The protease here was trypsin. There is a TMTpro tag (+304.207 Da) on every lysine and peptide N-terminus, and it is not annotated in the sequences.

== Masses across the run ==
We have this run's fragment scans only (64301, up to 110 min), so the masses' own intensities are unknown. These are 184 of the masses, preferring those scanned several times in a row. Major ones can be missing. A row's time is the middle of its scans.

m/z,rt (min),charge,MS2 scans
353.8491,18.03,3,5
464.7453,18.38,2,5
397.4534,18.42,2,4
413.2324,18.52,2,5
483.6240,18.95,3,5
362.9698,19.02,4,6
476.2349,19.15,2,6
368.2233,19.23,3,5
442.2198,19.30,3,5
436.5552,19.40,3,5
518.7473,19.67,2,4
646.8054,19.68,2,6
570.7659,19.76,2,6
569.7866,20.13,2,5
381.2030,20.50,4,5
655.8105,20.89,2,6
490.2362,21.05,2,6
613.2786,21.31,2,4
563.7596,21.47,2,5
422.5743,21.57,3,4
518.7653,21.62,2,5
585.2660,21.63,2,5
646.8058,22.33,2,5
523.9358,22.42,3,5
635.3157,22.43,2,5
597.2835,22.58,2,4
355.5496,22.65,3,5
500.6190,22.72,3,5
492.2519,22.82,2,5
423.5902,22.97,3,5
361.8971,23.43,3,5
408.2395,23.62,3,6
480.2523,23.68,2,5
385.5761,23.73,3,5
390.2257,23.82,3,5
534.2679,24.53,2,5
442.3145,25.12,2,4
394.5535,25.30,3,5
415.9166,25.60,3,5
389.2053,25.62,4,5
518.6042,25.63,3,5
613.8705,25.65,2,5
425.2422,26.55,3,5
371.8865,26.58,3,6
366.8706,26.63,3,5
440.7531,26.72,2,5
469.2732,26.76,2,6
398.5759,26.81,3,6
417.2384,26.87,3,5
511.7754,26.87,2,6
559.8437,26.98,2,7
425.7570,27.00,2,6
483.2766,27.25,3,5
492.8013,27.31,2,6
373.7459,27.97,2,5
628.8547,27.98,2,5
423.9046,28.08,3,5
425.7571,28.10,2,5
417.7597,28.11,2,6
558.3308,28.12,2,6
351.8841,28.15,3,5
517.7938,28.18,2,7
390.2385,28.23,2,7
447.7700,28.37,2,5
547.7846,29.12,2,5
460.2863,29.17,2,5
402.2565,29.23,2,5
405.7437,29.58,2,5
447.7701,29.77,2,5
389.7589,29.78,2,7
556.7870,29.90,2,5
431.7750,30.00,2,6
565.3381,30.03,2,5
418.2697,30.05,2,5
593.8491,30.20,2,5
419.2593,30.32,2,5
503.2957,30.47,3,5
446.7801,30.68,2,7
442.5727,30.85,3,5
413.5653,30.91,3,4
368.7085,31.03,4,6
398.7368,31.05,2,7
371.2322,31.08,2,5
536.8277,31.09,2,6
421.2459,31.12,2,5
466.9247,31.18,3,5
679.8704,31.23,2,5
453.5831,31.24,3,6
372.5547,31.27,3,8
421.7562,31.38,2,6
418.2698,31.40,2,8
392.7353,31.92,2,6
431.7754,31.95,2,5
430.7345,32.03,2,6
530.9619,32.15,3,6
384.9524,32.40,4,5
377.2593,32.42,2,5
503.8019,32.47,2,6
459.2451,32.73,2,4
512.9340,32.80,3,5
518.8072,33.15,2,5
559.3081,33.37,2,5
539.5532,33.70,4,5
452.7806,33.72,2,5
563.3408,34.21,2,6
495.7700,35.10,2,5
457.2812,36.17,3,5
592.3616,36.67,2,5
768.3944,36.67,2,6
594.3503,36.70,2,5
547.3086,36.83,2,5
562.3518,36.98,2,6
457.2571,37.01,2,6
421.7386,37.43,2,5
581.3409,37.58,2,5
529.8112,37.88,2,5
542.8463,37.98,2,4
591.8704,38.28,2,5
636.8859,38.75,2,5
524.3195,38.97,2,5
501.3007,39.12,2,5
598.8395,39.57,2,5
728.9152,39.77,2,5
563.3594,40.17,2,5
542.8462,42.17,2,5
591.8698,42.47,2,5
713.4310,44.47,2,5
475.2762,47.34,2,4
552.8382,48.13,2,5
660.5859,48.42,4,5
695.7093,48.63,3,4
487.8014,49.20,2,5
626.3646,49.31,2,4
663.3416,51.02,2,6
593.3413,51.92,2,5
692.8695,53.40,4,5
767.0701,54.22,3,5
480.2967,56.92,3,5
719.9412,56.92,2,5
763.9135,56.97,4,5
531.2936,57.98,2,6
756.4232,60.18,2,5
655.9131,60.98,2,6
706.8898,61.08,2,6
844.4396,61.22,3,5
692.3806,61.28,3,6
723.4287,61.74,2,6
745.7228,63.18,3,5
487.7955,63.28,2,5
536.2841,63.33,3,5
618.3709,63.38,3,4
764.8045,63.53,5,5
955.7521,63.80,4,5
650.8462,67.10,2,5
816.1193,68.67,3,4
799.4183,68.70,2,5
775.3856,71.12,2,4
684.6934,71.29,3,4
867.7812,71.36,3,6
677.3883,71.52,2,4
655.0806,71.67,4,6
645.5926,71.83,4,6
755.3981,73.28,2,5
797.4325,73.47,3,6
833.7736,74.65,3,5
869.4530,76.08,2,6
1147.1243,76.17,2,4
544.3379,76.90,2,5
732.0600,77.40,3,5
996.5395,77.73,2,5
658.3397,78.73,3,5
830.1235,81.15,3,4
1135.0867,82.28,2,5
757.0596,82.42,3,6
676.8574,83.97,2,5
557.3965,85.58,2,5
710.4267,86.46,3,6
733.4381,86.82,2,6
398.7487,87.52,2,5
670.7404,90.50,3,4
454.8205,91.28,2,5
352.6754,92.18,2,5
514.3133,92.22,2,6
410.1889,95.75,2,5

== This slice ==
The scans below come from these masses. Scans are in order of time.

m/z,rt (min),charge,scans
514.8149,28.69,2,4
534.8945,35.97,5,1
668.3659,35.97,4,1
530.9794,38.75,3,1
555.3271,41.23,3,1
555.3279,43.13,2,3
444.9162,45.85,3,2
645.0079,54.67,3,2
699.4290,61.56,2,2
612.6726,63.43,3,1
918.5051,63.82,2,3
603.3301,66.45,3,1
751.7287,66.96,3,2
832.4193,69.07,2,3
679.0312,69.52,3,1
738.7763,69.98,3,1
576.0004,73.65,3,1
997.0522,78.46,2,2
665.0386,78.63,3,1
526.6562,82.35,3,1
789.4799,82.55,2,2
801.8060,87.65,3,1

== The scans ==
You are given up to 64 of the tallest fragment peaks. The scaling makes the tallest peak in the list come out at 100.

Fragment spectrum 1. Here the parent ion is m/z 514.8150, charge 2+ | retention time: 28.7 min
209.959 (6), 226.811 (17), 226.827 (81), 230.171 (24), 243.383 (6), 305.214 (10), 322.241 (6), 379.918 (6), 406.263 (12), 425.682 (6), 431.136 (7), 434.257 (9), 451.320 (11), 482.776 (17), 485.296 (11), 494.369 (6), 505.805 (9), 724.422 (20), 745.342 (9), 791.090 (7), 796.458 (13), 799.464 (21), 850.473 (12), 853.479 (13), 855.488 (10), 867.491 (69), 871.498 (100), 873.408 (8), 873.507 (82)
Proposed peptide: none found

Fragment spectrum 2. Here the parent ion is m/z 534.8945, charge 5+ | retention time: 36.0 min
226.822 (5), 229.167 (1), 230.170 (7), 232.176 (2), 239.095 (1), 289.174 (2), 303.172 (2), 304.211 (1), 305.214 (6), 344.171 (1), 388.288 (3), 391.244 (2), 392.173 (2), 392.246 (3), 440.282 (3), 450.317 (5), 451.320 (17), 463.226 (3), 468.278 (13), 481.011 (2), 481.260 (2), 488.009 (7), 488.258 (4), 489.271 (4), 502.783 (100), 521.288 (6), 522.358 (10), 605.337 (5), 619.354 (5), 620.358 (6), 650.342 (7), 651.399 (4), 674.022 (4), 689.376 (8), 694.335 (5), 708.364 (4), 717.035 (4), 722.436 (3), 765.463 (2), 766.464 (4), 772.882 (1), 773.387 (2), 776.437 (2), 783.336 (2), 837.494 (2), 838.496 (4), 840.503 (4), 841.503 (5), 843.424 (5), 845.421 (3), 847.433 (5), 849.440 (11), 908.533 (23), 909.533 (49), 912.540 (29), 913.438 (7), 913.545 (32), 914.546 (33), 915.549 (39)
Proposed peptide: YHPDRNQGDKEAEAK
Confidence: near certain
Other contenders: none close
Annotated peaks: 451.320 y1 +K | 522.358 y2 +A | 651.399 y3 +E | 722.436 y4 +A | 689.376 y13^3 | 468.278 b1 +Y | 605.337 b2 +H | 303.172 b2^2 | 694.335 b9^2 | 463.226 b9^3 | 650.342 b11^3 +KE | 674.022 b12^3 +A | 717.035 b13^3 +E | 440.282 a1 | 305.214 whole tag

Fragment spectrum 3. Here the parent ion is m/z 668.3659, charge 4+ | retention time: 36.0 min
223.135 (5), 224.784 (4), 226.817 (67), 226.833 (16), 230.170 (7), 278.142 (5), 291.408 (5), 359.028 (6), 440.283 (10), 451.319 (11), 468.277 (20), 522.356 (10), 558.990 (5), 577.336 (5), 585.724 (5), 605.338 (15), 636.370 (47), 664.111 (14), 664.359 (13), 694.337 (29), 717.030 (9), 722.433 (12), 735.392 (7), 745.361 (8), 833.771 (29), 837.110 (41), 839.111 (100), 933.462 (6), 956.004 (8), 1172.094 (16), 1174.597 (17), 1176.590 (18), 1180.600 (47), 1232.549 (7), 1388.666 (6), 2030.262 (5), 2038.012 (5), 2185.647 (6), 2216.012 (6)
Same neutral mass as scan 2, in a different charge state and at about the same time. Shared peaks include scan 2's b1, b2, b9^2, b13^3, y1, y2 and y4.
Proposed peptide: YHPDRNQGDKEAEAK
Confidence: very likely
Other contenders: none close
Annotated peaks: 451.319 y1 +K | 522.356 y2 +A | 722.433 y4 +AE | 468.277 b1 +Y | 605.338 b2 +H | 694.337 b9^2 | 717.030 b13^3 | 440.283 a1 | 577.336 a2 | 664.111 precursor-NH3^4 | 664.359 precursor-NH3^4 isotope

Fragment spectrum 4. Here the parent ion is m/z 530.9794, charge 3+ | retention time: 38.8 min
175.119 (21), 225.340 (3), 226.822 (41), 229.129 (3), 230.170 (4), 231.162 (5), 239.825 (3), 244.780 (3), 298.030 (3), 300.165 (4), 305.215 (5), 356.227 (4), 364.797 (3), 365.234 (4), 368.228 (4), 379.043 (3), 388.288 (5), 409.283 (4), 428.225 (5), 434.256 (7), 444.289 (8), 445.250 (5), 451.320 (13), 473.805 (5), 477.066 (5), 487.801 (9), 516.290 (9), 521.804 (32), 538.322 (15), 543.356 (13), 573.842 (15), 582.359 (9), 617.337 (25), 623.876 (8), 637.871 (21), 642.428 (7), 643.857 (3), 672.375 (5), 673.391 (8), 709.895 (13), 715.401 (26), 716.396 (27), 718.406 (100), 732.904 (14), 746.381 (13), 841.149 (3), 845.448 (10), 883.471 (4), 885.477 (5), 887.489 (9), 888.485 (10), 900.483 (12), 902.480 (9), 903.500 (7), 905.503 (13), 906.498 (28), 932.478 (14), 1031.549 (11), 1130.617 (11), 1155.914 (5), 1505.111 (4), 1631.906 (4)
Proposed peptide: RVVSVETAQAAR
Confidence: near certain
Other contenders: none close
Annotated peaks: 175.119 y1 +R | 445.250 y4 +QAA | 516.290 y5 +A | 617.337 y6 +T | 746.381 y7 +E | 845.448 y8 +V | 932.478 y9 +S | 1031.549 y10 +V | 1130.617 y11 +V | 231.162 b1^2 +R | 487.801 b6^2 | 538.322 b7^2 +T | 573.842 b8^2 +A | 637.871 b9^2 +Q | 673.391 b10^2 +A | 229.129 y2-NH3 | 300.165 y3-NH3 | 428.225 y4-NH3 | 543.356 b2-NH3 | 642.428 b3-NH3 | 365.234 b4-NH3^2 | 305.215 whole tag

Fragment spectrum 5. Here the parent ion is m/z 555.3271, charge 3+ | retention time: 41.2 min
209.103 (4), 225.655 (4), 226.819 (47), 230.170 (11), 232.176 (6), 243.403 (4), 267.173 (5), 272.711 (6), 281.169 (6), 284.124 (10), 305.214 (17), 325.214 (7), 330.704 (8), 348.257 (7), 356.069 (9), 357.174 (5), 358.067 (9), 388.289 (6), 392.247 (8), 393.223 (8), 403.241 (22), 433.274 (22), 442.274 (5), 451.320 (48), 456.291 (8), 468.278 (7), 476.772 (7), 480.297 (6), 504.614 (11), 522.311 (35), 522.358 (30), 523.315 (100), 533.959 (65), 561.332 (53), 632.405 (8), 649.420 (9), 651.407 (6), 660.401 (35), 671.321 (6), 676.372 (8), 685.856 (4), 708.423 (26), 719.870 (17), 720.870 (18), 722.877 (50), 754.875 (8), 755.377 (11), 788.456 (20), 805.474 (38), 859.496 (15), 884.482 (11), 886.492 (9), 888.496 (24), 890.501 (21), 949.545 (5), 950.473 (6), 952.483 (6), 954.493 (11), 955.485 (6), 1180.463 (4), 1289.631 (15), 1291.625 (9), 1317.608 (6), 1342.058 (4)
Proposed peptide: QQVQAPGEAK
Confidence: near certain
Other contenders: none close
Annotated peaks: 451.320 y1 +K | 522.358 y2 +A | 708.423 y4 +GE | 805.474 y5 +P | 403.241 y5^2 | 433.274 b1 +Q | 561.332 b2 +Q | 660.401 b3 +V | 788.456 b4 +Q | 859.496 b5 +A | 632.405 a3 | 284.124 int. PGE | 305.214 whole tag

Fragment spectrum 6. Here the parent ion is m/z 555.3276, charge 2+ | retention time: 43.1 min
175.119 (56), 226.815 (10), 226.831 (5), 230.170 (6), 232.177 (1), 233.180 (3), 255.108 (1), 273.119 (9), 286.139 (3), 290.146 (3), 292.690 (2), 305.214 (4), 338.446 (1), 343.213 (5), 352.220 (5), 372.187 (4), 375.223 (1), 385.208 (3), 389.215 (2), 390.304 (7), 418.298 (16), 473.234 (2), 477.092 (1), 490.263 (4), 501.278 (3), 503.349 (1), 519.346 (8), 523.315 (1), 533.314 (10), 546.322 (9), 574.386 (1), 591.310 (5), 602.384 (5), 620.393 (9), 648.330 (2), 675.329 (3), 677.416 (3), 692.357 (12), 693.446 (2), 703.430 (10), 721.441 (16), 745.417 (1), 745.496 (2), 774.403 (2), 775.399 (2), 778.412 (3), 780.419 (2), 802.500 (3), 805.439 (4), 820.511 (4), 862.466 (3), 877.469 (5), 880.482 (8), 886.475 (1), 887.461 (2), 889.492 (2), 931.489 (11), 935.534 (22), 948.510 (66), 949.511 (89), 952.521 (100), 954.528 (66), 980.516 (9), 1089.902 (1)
Proposed peptide: ITTTVDR
Confidence: near certain
Other contenders: none close
Annotated peaks: 175.119 y1 +R | 290.146 y2 +D | 389.215 y3 +V | 490.263 y4 +T | 591.310 y5 +T | 692.357 y6 +T | 418.298 b1 +I | 519.346 b2 +T | 620.393 b3 +T | 721.441 b4 +T | 820.511 b5 +V | 935.534 b6 +D | 273.119 y2-NH3 | 372.187 y3-NH3 | 473.234 y4-NH3 | 675.329 y6-NH3 | 602.384 b3-H2O | 703.430 b4-H2O | 802.500 b5-H2O | 390.304 a1 | 693.446 a4 | 546.322 precursor-H2O^2 | 305.214 whole tag

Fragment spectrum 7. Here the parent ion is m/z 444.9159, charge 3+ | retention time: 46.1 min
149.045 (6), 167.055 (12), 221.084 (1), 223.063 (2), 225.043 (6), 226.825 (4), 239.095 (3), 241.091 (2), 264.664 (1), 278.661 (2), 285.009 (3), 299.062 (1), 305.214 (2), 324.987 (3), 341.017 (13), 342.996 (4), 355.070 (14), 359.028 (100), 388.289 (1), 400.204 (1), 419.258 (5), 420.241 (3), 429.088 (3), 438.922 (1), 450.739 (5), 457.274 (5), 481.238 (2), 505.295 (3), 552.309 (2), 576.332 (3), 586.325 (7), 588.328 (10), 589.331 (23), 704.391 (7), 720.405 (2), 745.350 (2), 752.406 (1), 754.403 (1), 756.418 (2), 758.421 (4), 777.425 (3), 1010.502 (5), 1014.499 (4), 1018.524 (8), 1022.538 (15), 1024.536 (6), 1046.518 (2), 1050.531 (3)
Proposed peptide: NHGGEFVLR
Confidence: very likely
Other contenders: none close
Annotated peaks: 720.405 y6 | 777.425 y7 +G | 419.258 b1 +N | 278.661 b2^2 +H | 400.204 b5^2 +GGE | 305.214 whole tag

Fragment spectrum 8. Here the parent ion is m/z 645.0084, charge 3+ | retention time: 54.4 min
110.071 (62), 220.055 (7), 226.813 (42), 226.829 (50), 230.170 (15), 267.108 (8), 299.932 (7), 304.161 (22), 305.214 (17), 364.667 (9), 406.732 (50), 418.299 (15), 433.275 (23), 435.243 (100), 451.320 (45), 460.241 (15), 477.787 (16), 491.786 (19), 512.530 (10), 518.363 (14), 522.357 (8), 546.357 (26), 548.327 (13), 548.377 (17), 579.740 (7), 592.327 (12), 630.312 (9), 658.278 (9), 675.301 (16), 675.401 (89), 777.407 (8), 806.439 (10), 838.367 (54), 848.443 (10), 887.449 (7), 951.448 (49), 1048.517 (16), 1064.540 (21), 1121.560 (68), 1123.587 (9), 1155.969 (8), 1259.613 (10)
Proposed peptide: AGIEHGLLYNQEQ[+0.9840]R
Confidence: very likely
Other contenders: none close
Annotated peaks: 304.161 y2 +Q[+0.9840]R | 675.301 y5 +NQE | 838.367 y6 +Y | 951.448 y7 +L | 1064.540 y8 +L | 1121.560 y9 +G | 433.275 b2 +AG | 546.357 b3 +I | 675.401 b4 +E | 406.732 b5^2 +H | 435.243 b6^2 +G | 491.786 b7^2 +L | 548.327 b8^2 +L | 658.278 y5-NH3 | 518.363 a3 | 267.108 int. EH | 110.071 Imm-H | 305.214 whole tag

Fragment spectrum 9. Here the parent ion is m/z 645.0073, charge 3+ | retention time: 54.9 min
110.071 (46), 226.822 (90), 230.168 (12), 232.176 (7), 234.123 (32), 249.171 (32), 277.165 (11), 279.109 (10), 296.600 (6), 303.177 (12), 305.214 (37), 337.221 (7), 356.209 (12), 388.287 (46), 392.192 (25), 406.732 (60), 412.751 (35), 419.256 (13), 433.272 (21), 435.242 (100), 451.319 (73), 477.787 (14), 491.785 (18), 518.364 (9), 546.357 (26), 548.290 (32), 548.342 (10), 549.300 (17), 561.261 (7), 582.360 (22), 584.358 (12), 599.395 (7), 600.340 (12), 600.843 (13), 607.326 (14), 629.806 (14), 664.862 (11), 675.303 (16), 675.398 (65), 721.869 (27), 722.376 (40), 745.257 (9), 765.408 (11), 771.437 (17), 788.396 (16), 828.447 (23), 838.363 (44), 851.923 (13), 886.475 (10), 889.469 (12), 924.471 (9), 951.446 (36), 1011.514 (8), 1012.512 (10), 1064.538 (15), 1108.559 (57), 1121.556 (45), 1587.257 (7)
The same precursor as scan 8. A modification may sit on another residue here, which would move the fragments between the two sites. Recurring here: scan 8's b5^2, b6^2, b7^2, y5, y6, y7, y8 and y9.
Proposed peptide: AGIEHGLLYNQ[+0.9840]EQR
Confidence: very likely
Other contenders: AGIEHGLLYNQEQ[+0.9840]R - long shot
Too few site-determining ions to place the modification firmly.
Annotated peaks (top candidate): 303.177 y2 +QR | 561.261 y4 +Q[+0.9840]E | 675.303 y5 +N | 838.363 y6 +Y | 951.446 y7 +L | 1064.538 y8 +L | 1121.556 y9 +G | 629.806 y10^2 +H | 433.272 b2 +AG | 546.357 b3 +I | 675.398 b4 +E | 406.732 b5^2 +H | 435.242 b6^2 +G | 491.785 b7^2 +L | 518.364 a3 | 110.071 Imm-H | 305.214 whole tag

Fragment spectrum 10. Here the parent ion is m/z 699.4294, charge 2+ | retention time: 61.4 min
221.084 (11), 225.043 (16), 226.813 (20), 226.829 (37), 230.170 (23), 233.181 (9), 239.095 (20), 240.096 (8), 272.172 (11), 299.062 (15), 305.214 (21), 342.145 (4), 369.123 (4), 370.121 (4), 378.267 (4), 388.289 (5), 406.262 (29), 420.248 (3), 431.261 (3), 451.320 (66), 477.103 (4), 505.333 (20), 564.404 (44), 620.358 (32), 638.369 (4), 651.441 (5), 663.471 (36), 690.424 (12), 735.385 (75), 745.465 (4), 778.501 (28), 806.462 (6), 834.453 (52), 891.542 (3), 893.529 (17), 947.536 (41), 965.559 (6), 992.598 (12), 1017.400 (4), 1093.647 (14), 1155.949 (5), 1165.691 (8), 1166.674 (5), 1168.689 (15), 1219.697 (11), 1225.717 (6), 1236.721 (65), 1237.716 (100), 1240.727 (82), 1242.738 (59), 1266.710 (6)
Proposed peptide: TVDDVLK
Confidence: near certain
Other contenders: none close
Annotated peaks: 451.320 y1 +K | 564.404 y2 +L | 663.471 y3 +V | 778.501 y4 +D | 893.529 y5 +D | 992.598 y6 +V | 406.262 b1 +T | 505.333 b2 +V | 620.358 b3 +D | 735.385 b4 +D | 834.453 b5 +V | 947.536 b6 +L | 378.267 a1 | 806.462 a5 | 690.424 precursor-H2O^2 | 305.214 whole tag

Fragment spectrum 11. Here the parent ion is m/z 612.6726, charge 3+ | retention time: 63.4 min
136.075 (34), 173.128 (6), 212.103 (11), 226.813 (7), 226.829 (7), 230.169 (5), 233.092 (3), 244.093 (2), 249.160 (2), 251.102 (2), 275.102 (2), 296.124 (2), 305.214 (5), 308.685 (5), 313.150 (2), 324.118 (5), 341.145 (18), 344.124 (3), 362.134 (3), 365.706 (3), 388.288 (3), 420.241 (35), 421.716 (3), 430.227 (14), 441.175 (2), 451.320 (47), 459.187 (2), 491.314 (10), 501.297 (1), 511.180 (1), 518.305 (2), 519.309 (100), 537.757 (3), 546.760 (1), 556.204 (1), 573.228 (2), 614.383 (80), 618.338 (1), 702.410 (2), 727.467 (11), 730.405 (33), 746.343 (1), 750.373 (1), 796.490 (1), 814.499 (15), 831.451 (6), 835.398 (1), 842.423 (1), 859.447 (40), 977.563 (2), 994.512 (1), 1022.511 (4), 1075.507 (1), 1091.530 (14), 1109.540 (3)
Proposed peptide: DVPNEYSIYK
Confidence: near certain
Other contenders: none close
Annotated peaks: 451.320 y1 +K | 614.383 y2 +Y | 727.467 y3 +I | 814.499 y4 +S | 977.563 y5 +Y | 420.241 b1 +D | 519.309 b2 +V | 730.405 b4 +PN | 859.447 b5 +E | 1022.511 b6 +Y | 1109.540 b7 +S | 796.490 y4-H2O | 501.297 b2-H2O | 842.423 b5-NH3 | 1091.530 b7-H2O | 491.314 a2 | 702.410 a4 | 831.451 a5 | 994.512 a6 | 212.103 int. PN | 233.092 int. YS-H2O | 244.093 int. NE | 251.102 int. YS | 341.145 int. PNE | 136.075 Imm-Y | 305.214 whole tag

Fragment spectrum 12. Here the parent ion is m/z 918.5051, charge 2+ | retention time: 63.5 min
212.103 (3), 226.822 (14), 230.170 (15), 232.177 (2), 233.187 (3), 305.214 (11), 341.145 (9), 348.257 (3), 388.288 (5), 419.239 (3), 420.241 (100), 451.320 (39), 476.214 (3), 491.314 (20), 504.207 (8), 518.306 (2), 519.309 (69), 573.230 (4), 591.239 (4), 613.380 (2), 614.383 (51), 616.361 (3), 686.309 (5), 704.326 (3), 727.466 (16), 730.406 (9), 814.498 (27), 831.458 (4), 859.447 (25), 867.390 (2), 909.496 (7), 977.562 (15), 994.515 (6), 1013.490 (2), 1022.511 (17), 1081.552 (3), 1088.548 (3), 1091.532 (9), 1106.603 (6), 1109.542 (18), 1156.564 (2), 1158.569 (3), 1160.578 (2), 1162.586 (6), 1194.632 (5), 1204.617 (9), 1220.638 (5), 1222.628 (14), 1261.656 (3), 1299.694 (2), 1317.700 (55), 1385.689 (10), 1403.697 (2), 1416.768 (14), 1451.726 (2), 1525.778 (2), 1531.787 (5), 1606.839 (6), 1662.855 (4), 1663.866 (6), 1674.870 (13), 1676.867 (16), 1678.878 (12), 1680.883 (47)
Same neutral mass as scan 11, at another charge and at about the same time. Shared peaks include scan 11's b5, b6, b7, y1, y2, y3, y4 and y5.
Proposed peptide: DVPNEYSIYK
Confidence: near certain
Other contenders: none close
Annotated peaks: 451.320 y1 +K | 614.383 y2 +Y | 727.466 y3 +I | 814.498 y4 +S | 977.562 y5 +Y | 1106.603 y6 +E | 1220.638 y7 +N | 1317.700 y8 +P | 1416.768 y9 +V | 420.241 b1 +D | 519.309 b2 +V | 616.361 b3 +P | 730.406 b4 +N | 859.447 b5 +E | 1022.511 b6 +Y | 1109.542 b7 +S | 1222.628 b8 +I | 1385.689 b9 +Y | 1299.694 y8-H2O | 1091.532 b7-H2O | 1204.617 b8-H2O | 491.314 a2 | 831.458 a5 | 994.515 a6 | 1081.552 a7 | 1194.632 a8 | 909.496 precursor-H2O^2 | 212.103 int. PN | 341.145 int. PNE | 504.207 int. PNEY | 591.239 int. PNEYS | 704.326 int. PNEYSI | 305.214 whole tag

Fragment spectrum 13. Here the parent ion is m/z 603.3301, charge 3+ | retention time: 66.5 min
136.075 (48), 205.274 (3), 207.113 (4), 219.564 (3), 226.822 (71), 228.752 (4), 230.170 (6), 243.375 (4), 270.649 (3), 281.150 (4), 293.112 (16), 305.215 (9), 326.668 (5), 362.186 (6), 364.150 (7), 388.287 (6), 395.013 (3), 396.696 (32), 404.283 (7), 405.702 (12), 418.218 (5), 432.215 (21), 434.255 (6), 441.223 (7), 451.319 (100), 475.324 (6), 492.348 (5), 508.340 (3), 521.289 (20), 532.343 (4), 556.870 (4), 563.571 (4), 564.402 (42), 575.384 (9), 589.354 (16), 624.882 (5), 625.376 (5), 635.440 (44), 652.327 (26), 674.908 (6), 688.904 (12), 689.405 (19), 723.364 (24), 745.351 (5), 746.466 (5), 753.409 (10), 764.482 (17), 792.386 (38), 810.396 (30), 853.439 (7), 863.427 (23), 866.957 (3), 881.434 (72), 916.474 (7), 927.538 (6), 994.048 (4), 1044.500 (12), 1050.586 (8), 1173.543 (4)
Proposed peptide: Q[+0.9840]SMASAYEAIK
Confidence: near certain
Other contenders: none close
Annotated peaks: 451.319 y1 +K | 564.402 y2 +I | 635.440 y3 +A | 764.482 y4 +E | 927.538 y5 +Y | 434.255 b1 +Q[+0.9840] | 521.289 b2 +S | 652.327 b3 +M | 723.364 b4 +A | 810.396 b5 +S | 881.434 b6 +A | 1044.500 b7 +Y | 1173.543 b8 +E | 746.466 y4-H2O | 792.386 b5-H2O | 863.427 b6-H2O | 853.439 a6 | 293.112 int. YE | 364.150 int. AYE | 136.075 Imm-Y | 305.215 whole tag

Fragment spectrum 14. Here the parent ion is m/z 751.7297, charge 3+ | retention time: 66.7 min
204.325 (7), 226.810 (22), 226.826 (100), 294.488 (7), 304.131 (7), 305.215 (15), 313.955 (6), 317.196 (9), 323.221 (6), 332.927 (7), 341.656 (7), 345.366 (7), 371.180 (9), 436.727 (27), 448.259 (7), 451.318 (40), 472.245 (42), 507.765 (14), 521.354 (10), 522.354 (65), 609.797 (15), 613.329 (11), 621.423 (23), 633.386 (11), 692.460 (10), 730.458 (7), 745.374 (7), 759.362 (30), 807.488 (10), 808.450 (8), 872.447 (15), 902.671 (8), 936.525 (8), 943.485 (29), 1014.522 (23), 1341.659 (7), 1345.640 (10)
Proposed peptide: YGSM[+15.9949]IAAM[+15.9949]GVEDAVAK
Confidence: toss-up
Other contenders: YGSM[+15.9949]LAAM[+15.9949]GVEDAVAK - toss-up
The sequence fits with Ile and with Leu.
Annotated peaks (top candidate): 451.318 y1 +K | 522.354 y2 +A | 621.423 y3 +V | 692.460 y4 +A | 807.488 y5 +D | 936.525 y6 +E | 759.362 b4 | 872.447 b5 +I | 943.485 b6 +A | 1014.522 b7 +A | 808.450 b5-CH4SO | 304.131 int. M[+15.9949]GV | 305.215 whole tag

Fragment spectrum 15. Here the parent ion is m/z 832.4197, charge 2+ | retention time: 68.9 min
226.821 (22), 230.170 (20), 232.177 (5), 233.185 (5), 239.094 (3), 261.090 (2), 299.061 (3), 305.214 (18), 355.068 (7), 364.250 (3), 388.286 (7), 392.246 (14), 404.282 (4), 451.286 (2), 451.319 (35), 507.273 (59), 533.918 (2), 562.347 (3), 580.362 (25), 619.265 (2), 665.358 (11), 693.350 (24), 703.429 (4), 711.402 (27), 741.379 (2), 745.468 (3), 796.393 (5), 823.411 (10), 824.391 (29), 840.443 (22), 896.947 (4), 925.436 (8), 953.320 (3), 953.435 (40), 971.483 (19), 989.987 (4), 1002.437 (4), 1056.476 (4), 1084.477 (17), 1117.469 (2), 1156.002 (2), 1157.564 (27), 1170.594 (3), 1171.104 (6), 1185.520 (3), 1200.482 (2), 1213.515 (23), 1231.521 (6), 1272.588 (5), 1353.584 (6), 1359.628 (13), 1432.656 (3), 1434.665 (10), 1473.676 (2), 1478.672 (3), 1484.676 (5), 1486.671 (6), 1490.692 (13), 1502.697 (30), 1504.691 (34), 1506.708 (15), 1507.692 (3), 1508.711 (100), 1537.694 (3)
Proposed peptide: SDWMEMEK
Confidence: near certain
Other contenders: none close
Annotated peaks: 451.319 y1 +K | 580.362 y2 +E | 711.402 y3 +M | 840.443 y4 +E | 971.483 y5 +M | 1157.564 y6 +W | 1272.588 y7 +D | 392.246 b1 +S | 507.273 b2 +D | 693.350 b3 +W | 824.391 b4 +M | 953.435 b5 +E | 1084.477 b6 +M | 1213.515 b7 +E | 562.347 y2-H2O | 364.250 a1 | 665.358 a3 | 796.393 a4 | 925.436 a5 | 1056.476 a6 | 1185.520 a7 | 823.411 precursor-H2O^2 | 261.090 int. ME | 305.214 whole tag

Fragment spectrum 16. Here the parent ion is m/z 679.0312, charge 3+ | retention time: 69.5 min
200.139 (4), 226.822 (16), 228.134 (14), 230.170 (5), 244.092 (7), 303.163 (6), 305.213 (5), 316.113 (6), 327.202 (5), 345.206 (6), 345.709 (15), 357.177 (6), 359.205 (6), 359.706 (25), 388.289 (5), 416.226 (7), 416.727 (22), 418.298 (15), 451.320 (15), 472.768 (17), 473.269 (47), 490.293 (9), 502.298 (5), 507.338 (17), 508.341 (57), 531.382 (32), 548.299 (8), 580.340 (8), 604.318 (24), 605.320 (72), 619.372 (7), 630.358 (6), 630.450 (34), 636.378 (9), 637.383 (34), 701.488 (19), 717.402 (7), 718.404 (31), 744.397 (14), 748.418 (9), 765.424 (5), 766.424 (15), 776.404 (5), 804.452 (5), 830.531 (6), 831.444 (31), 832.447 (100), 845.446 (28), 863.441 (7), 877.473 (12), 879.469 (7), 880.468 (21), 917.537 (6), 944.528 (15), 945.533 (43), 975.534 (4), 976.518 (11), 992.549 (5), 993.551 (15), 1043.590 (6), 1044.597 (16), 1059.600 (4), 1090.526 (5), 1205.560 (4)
Proposed peptide: ILVAEDNMTNQEVVR
Confidence: near certain
Other contenders: none close
Annotated peaks: 502.298 y4 | 630.358 y5 +Q | 744.397 y6 +N | 845.446 y7 +T | 1090.526 y9 +NM | 1205.560 y10 +D | 418.298 b1 +I | 531.382 b2 +L | 630.450 b3 +V | 701.488 b4 +A | 830.531 b5 +E | 1059.600 b7 +DN | 305.213 whole tag
Likely co-fragmented peptide: GQDINLVLNEEGK, charge 3, m/z 679.72; its peaks: 451.320 y1 | 490.293 b2 | 508.341 y2 | 605.320 b3 | 637.383 y3 | 718.404 b4 | 766.424 y4 | 832.447 b5 | 880.468 y5 | 945.533 b6 | 993.551 y6 | 1044.597 b7

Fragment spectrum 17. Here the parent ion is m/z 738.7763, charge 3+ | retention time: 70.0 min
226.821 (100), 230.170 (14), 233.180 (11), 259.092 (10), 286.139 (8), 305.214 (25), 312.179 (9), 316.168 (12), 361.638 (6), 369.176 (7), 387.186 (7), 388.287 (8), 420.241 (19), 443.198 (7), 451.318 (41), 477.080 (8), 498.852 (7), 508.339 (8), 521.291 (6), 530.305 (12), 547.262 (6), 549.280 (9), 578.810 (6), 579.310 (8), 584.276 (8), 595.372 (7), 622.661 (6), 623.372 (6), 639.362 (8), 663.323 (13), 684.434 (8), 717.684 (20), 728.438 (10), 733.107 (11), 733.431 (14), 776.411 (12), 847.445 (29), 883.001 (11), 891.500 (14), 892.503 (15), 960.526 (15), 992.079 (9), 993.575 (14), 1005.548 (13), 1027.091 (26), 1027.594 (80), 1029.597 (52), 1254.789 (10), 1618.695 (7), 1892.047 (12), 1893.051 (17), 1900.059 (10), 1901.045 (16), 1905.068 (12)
Proposed peptide: DENLALEELKK
Confidence: near certain
Other contenders: none close
Annotated peaks: 451.318 y1 +K | 498.852 y3^2 +LK | 1254.789 y5 +EE | 684.434 y6^2 +L | 420.241 b1 +D | 549.280 b2 +E | 663.323 b3 +N | 776.411 b4 +L | 847.445 b5 +A | 960.526 b6 +L | 521.291 a2 | 733.107 precursor-NH3^3 | 305.214 whole tag

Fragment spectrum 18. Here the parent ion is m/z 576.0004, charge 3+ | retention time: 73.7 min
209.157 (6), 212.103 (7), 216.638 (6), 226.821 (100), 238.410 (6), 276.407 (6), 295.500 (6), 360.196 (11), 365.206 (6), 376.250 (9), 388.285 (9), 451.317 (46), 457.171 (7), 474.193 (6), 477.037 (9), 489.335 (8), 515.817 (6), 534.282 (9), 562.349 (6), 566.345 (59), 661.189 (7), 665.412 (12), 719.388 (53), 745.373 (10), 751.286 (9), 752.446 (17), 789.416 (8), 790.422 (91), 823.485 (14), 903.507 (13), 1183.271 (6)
Proposed peptide: ALDDAIASVDK
Confidence: near certain
Other contenders: none close
Annotated peaks: 451.317 y1 +K | 566.345 y2 +D | 665.412 y3 +V | 752.446 y4 +S | 823.485 y5 +A | 376.250 b1 +A | 489.335 b2 +L | 719.388 b4 +DD | 790.422 b5 +A | 903.507 b6 +I

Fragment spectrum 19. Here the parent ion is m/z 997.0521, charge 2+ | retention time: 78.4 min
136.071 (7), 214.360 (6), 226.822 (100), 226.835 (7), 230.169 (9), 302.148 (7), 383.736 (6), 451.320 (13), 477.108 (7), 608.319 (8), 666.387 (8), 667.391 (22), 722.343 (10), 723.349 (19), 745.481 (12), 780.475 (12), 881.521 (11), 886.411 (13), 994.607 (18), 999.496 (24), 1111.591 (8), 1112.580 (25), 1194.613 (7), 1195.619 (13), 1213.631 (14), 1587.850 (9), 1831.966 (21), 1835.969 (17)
Proposed peptide: TSDDYLLTLSEK
Confidence: near certain
Other contenders: none close
Annotated peaks: 451.320 y1 +K | 667.391 y3 +SE | 780.475 y4 +L | 881.521 y5 +T | 994.607 y6 +L | 1587.850 y11 | 608.319 b3 +TSD | 723.349 b4 +D | 886.411 b5 +Y | 999.496 b6 +L | 1112.580 b7 +L | 1213.631 b8 +T | 1195.619 b8-H2O

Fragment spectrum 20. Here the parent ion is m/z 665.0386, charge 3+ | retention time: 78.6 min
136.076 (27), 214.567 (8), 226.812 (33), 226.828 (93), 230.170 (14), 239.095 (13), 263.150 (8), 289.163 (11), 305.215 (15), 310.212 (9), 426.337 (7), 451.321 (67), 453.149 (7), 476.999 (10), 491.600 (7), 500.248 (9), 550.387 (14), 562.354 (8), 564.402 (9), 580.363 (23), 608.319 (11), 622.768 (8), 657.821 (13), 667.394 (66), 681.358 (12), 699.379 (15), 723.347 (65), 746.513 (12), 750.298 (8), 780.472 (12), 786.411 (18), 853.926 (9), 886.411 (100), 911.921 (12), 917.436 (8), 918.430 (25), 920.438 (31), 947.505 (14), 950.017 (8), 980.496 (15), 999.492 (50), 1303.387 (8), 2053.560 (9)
Same neutral mass as scan 19, in a different charge state and at about the same time. Shared peaks include that scan's b3, b4, b5, b6, y1, y3 and y4.
Proposed peptide: TSDDYLLTLSEK
Confidence: near certain
Other contenders: none close
Annotated peaks: 451.321 y1 +K | 580.363 y2 +E | 667.394 y3 +S | 780.472 y4 +L | 608.319 b3 +TSD | 723.347 b4 +D | 886.411 b5 +Y | 999.492 b6 +L | 562.354 y2-H2O | 136.076 Imm-Y | 305.215 whole tag

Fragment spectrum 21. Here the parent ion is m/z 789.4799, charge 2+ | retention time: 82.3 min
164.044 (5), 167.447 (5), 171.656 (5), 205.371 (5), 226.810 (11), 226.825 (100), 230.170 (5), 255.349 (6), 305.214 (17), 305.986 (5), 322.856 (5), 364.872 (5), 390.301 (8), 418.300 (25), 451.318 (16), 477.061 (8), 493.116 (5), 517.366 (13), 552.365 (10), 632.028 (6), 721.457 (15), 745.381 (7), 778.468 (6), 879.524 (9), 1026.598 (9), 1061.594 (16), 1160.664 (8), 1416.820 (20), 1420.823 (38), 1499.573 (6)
Proposed peptide: LVGFGTFTK
Confidence: near certain
Other contenders: none close
Annotated peaks: 451.318 y1 +K | 552.365 y2 +T | 1061.594 y7 | 1160.664 y8 +V | 418.300 b1 +L | 517.366 b2 +V | 721.457 b4 +GF | 778.468 b5 +G | 879.524 b6 +T | 1026.598 b7 +F | 390.301 a1 | 305.214 whole tag

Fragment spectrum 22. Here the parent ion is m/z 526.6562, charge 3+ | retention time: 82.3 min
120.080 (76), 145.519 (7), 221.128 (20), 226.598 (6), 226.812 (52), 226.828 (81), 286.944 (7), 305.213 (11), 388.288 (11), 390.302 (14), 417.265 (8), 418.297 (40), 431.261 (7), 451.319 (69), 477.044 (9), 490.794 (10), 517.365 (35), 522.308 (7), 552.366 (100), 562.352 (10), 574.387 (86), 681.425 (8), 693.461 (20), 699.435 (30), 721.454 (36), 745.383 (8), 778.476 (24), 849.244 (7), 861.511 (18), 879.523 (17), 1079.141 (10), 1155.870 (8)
Same neutral mass as scan 21, in a different charge state and at about the same time. The peaks in common include scan 21's b1, b2, b4, b5, b6, y1 and y2.
Proposed peptide: LVGFGTFTK
Confidence: near certain
Other contenders: none close
Annotated peaks: 451.319 y1 +K | 552.366 y2 +T | 699.435 y3 +F | 418.297 b1 +L | 517.365 b2 +V | 574.387 b3 +G | 721.454 b4 +F | 778.476 b5 +G | 879.523 b6 +T | 681.425 y3-H2O | 861.511 b6-H2O | 390.302 a1 | 693.461 a4 | 120.080 Imm-F | 305.213 whole tag

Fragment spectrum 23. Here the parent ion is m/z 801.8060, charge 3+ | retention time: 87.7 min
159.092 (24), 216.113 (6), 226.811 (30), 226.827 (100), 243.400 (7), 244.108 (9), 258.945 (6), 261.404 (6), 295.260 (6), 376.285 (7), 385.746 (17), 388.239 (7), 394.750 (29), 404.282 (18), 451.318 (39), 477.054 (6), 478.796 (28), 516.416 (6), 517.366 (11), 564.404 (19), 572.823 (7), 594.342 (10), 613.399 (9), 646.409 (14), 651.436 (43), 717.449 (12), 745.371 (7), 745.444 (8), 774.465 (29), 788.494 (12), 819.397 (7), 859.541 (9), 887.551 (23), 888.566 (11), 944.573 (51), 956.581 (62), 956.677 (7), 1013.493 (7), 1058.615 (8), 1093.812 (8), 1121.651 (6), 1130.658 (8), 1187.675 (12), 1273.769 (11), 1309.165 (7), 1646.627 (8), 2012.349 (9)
Proposed peptide: VIEAGLGWGFLPAHSIK
Confidence: near certain
Other contenders: none close
Annotated peaks: 451.318 y1 +K | 564.404 y2 +I | 651.436 y3 +S | 788.494 y4 +H | 394.750 y4^2 | 956.581 y6 +PA | 478.796 y6^2 | 1273.769 y9 +GFL | 404.282 b1 +V | 517.366 b2 +I | 646.409 b3 +E | 717.449 b4 +A | 774.465 b5 +G | 887.551 b6 +L | 944.573 b7 +G | 1130.658 b8 +W | 1187.675 b9 +G | 385.746 y4-H2O^2 | 376.285 a1 | 216.113 int. GW-CO | 244.108 int. GW | 159.092 Imm-W

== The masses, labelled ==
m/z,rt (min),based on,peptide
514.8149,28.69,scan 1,not assigned
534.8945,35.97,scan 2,YHPDRNQGDKEAEAK
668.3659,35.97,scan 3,YHPDRNQGDKEAEAK
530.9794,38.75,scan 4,RVVSVETAQAAR
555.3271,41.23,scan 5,QQVQAPGEAK
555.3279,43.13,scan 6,ITTTVDR
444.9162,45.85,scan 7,NHGGEFVLR
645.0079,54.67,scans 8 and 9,AGIEHGLLYNQEQ[+0.9840]R
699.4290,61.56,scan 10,TVDDVLK
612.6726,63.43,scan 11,DVPNEYSIYK
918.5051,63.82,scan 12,DVPNEYSIYK
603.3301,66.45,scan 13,Q[+0.9840]SMASAYEAIK
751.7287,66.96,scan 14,YGSM[+15.9949]IAAM[+15.9949]GVEDAVAK (I or L uncertain)
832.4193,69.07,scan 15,SDWMEMEK
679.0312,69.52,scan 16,ILVAEDNMTNQEVVR
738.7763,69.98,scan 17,DENLALEELKK
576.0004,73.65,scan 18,ALDDAIASVDK
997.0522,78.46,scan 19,TSDDYLLTLSEK
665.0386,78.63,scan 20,TSDDYLLTLSEK
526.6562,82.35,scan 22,LVGFGTFTK
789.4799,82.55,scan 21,LVGFGTFTK
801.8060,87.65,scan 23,VIEAGLGWGFLPAHSIK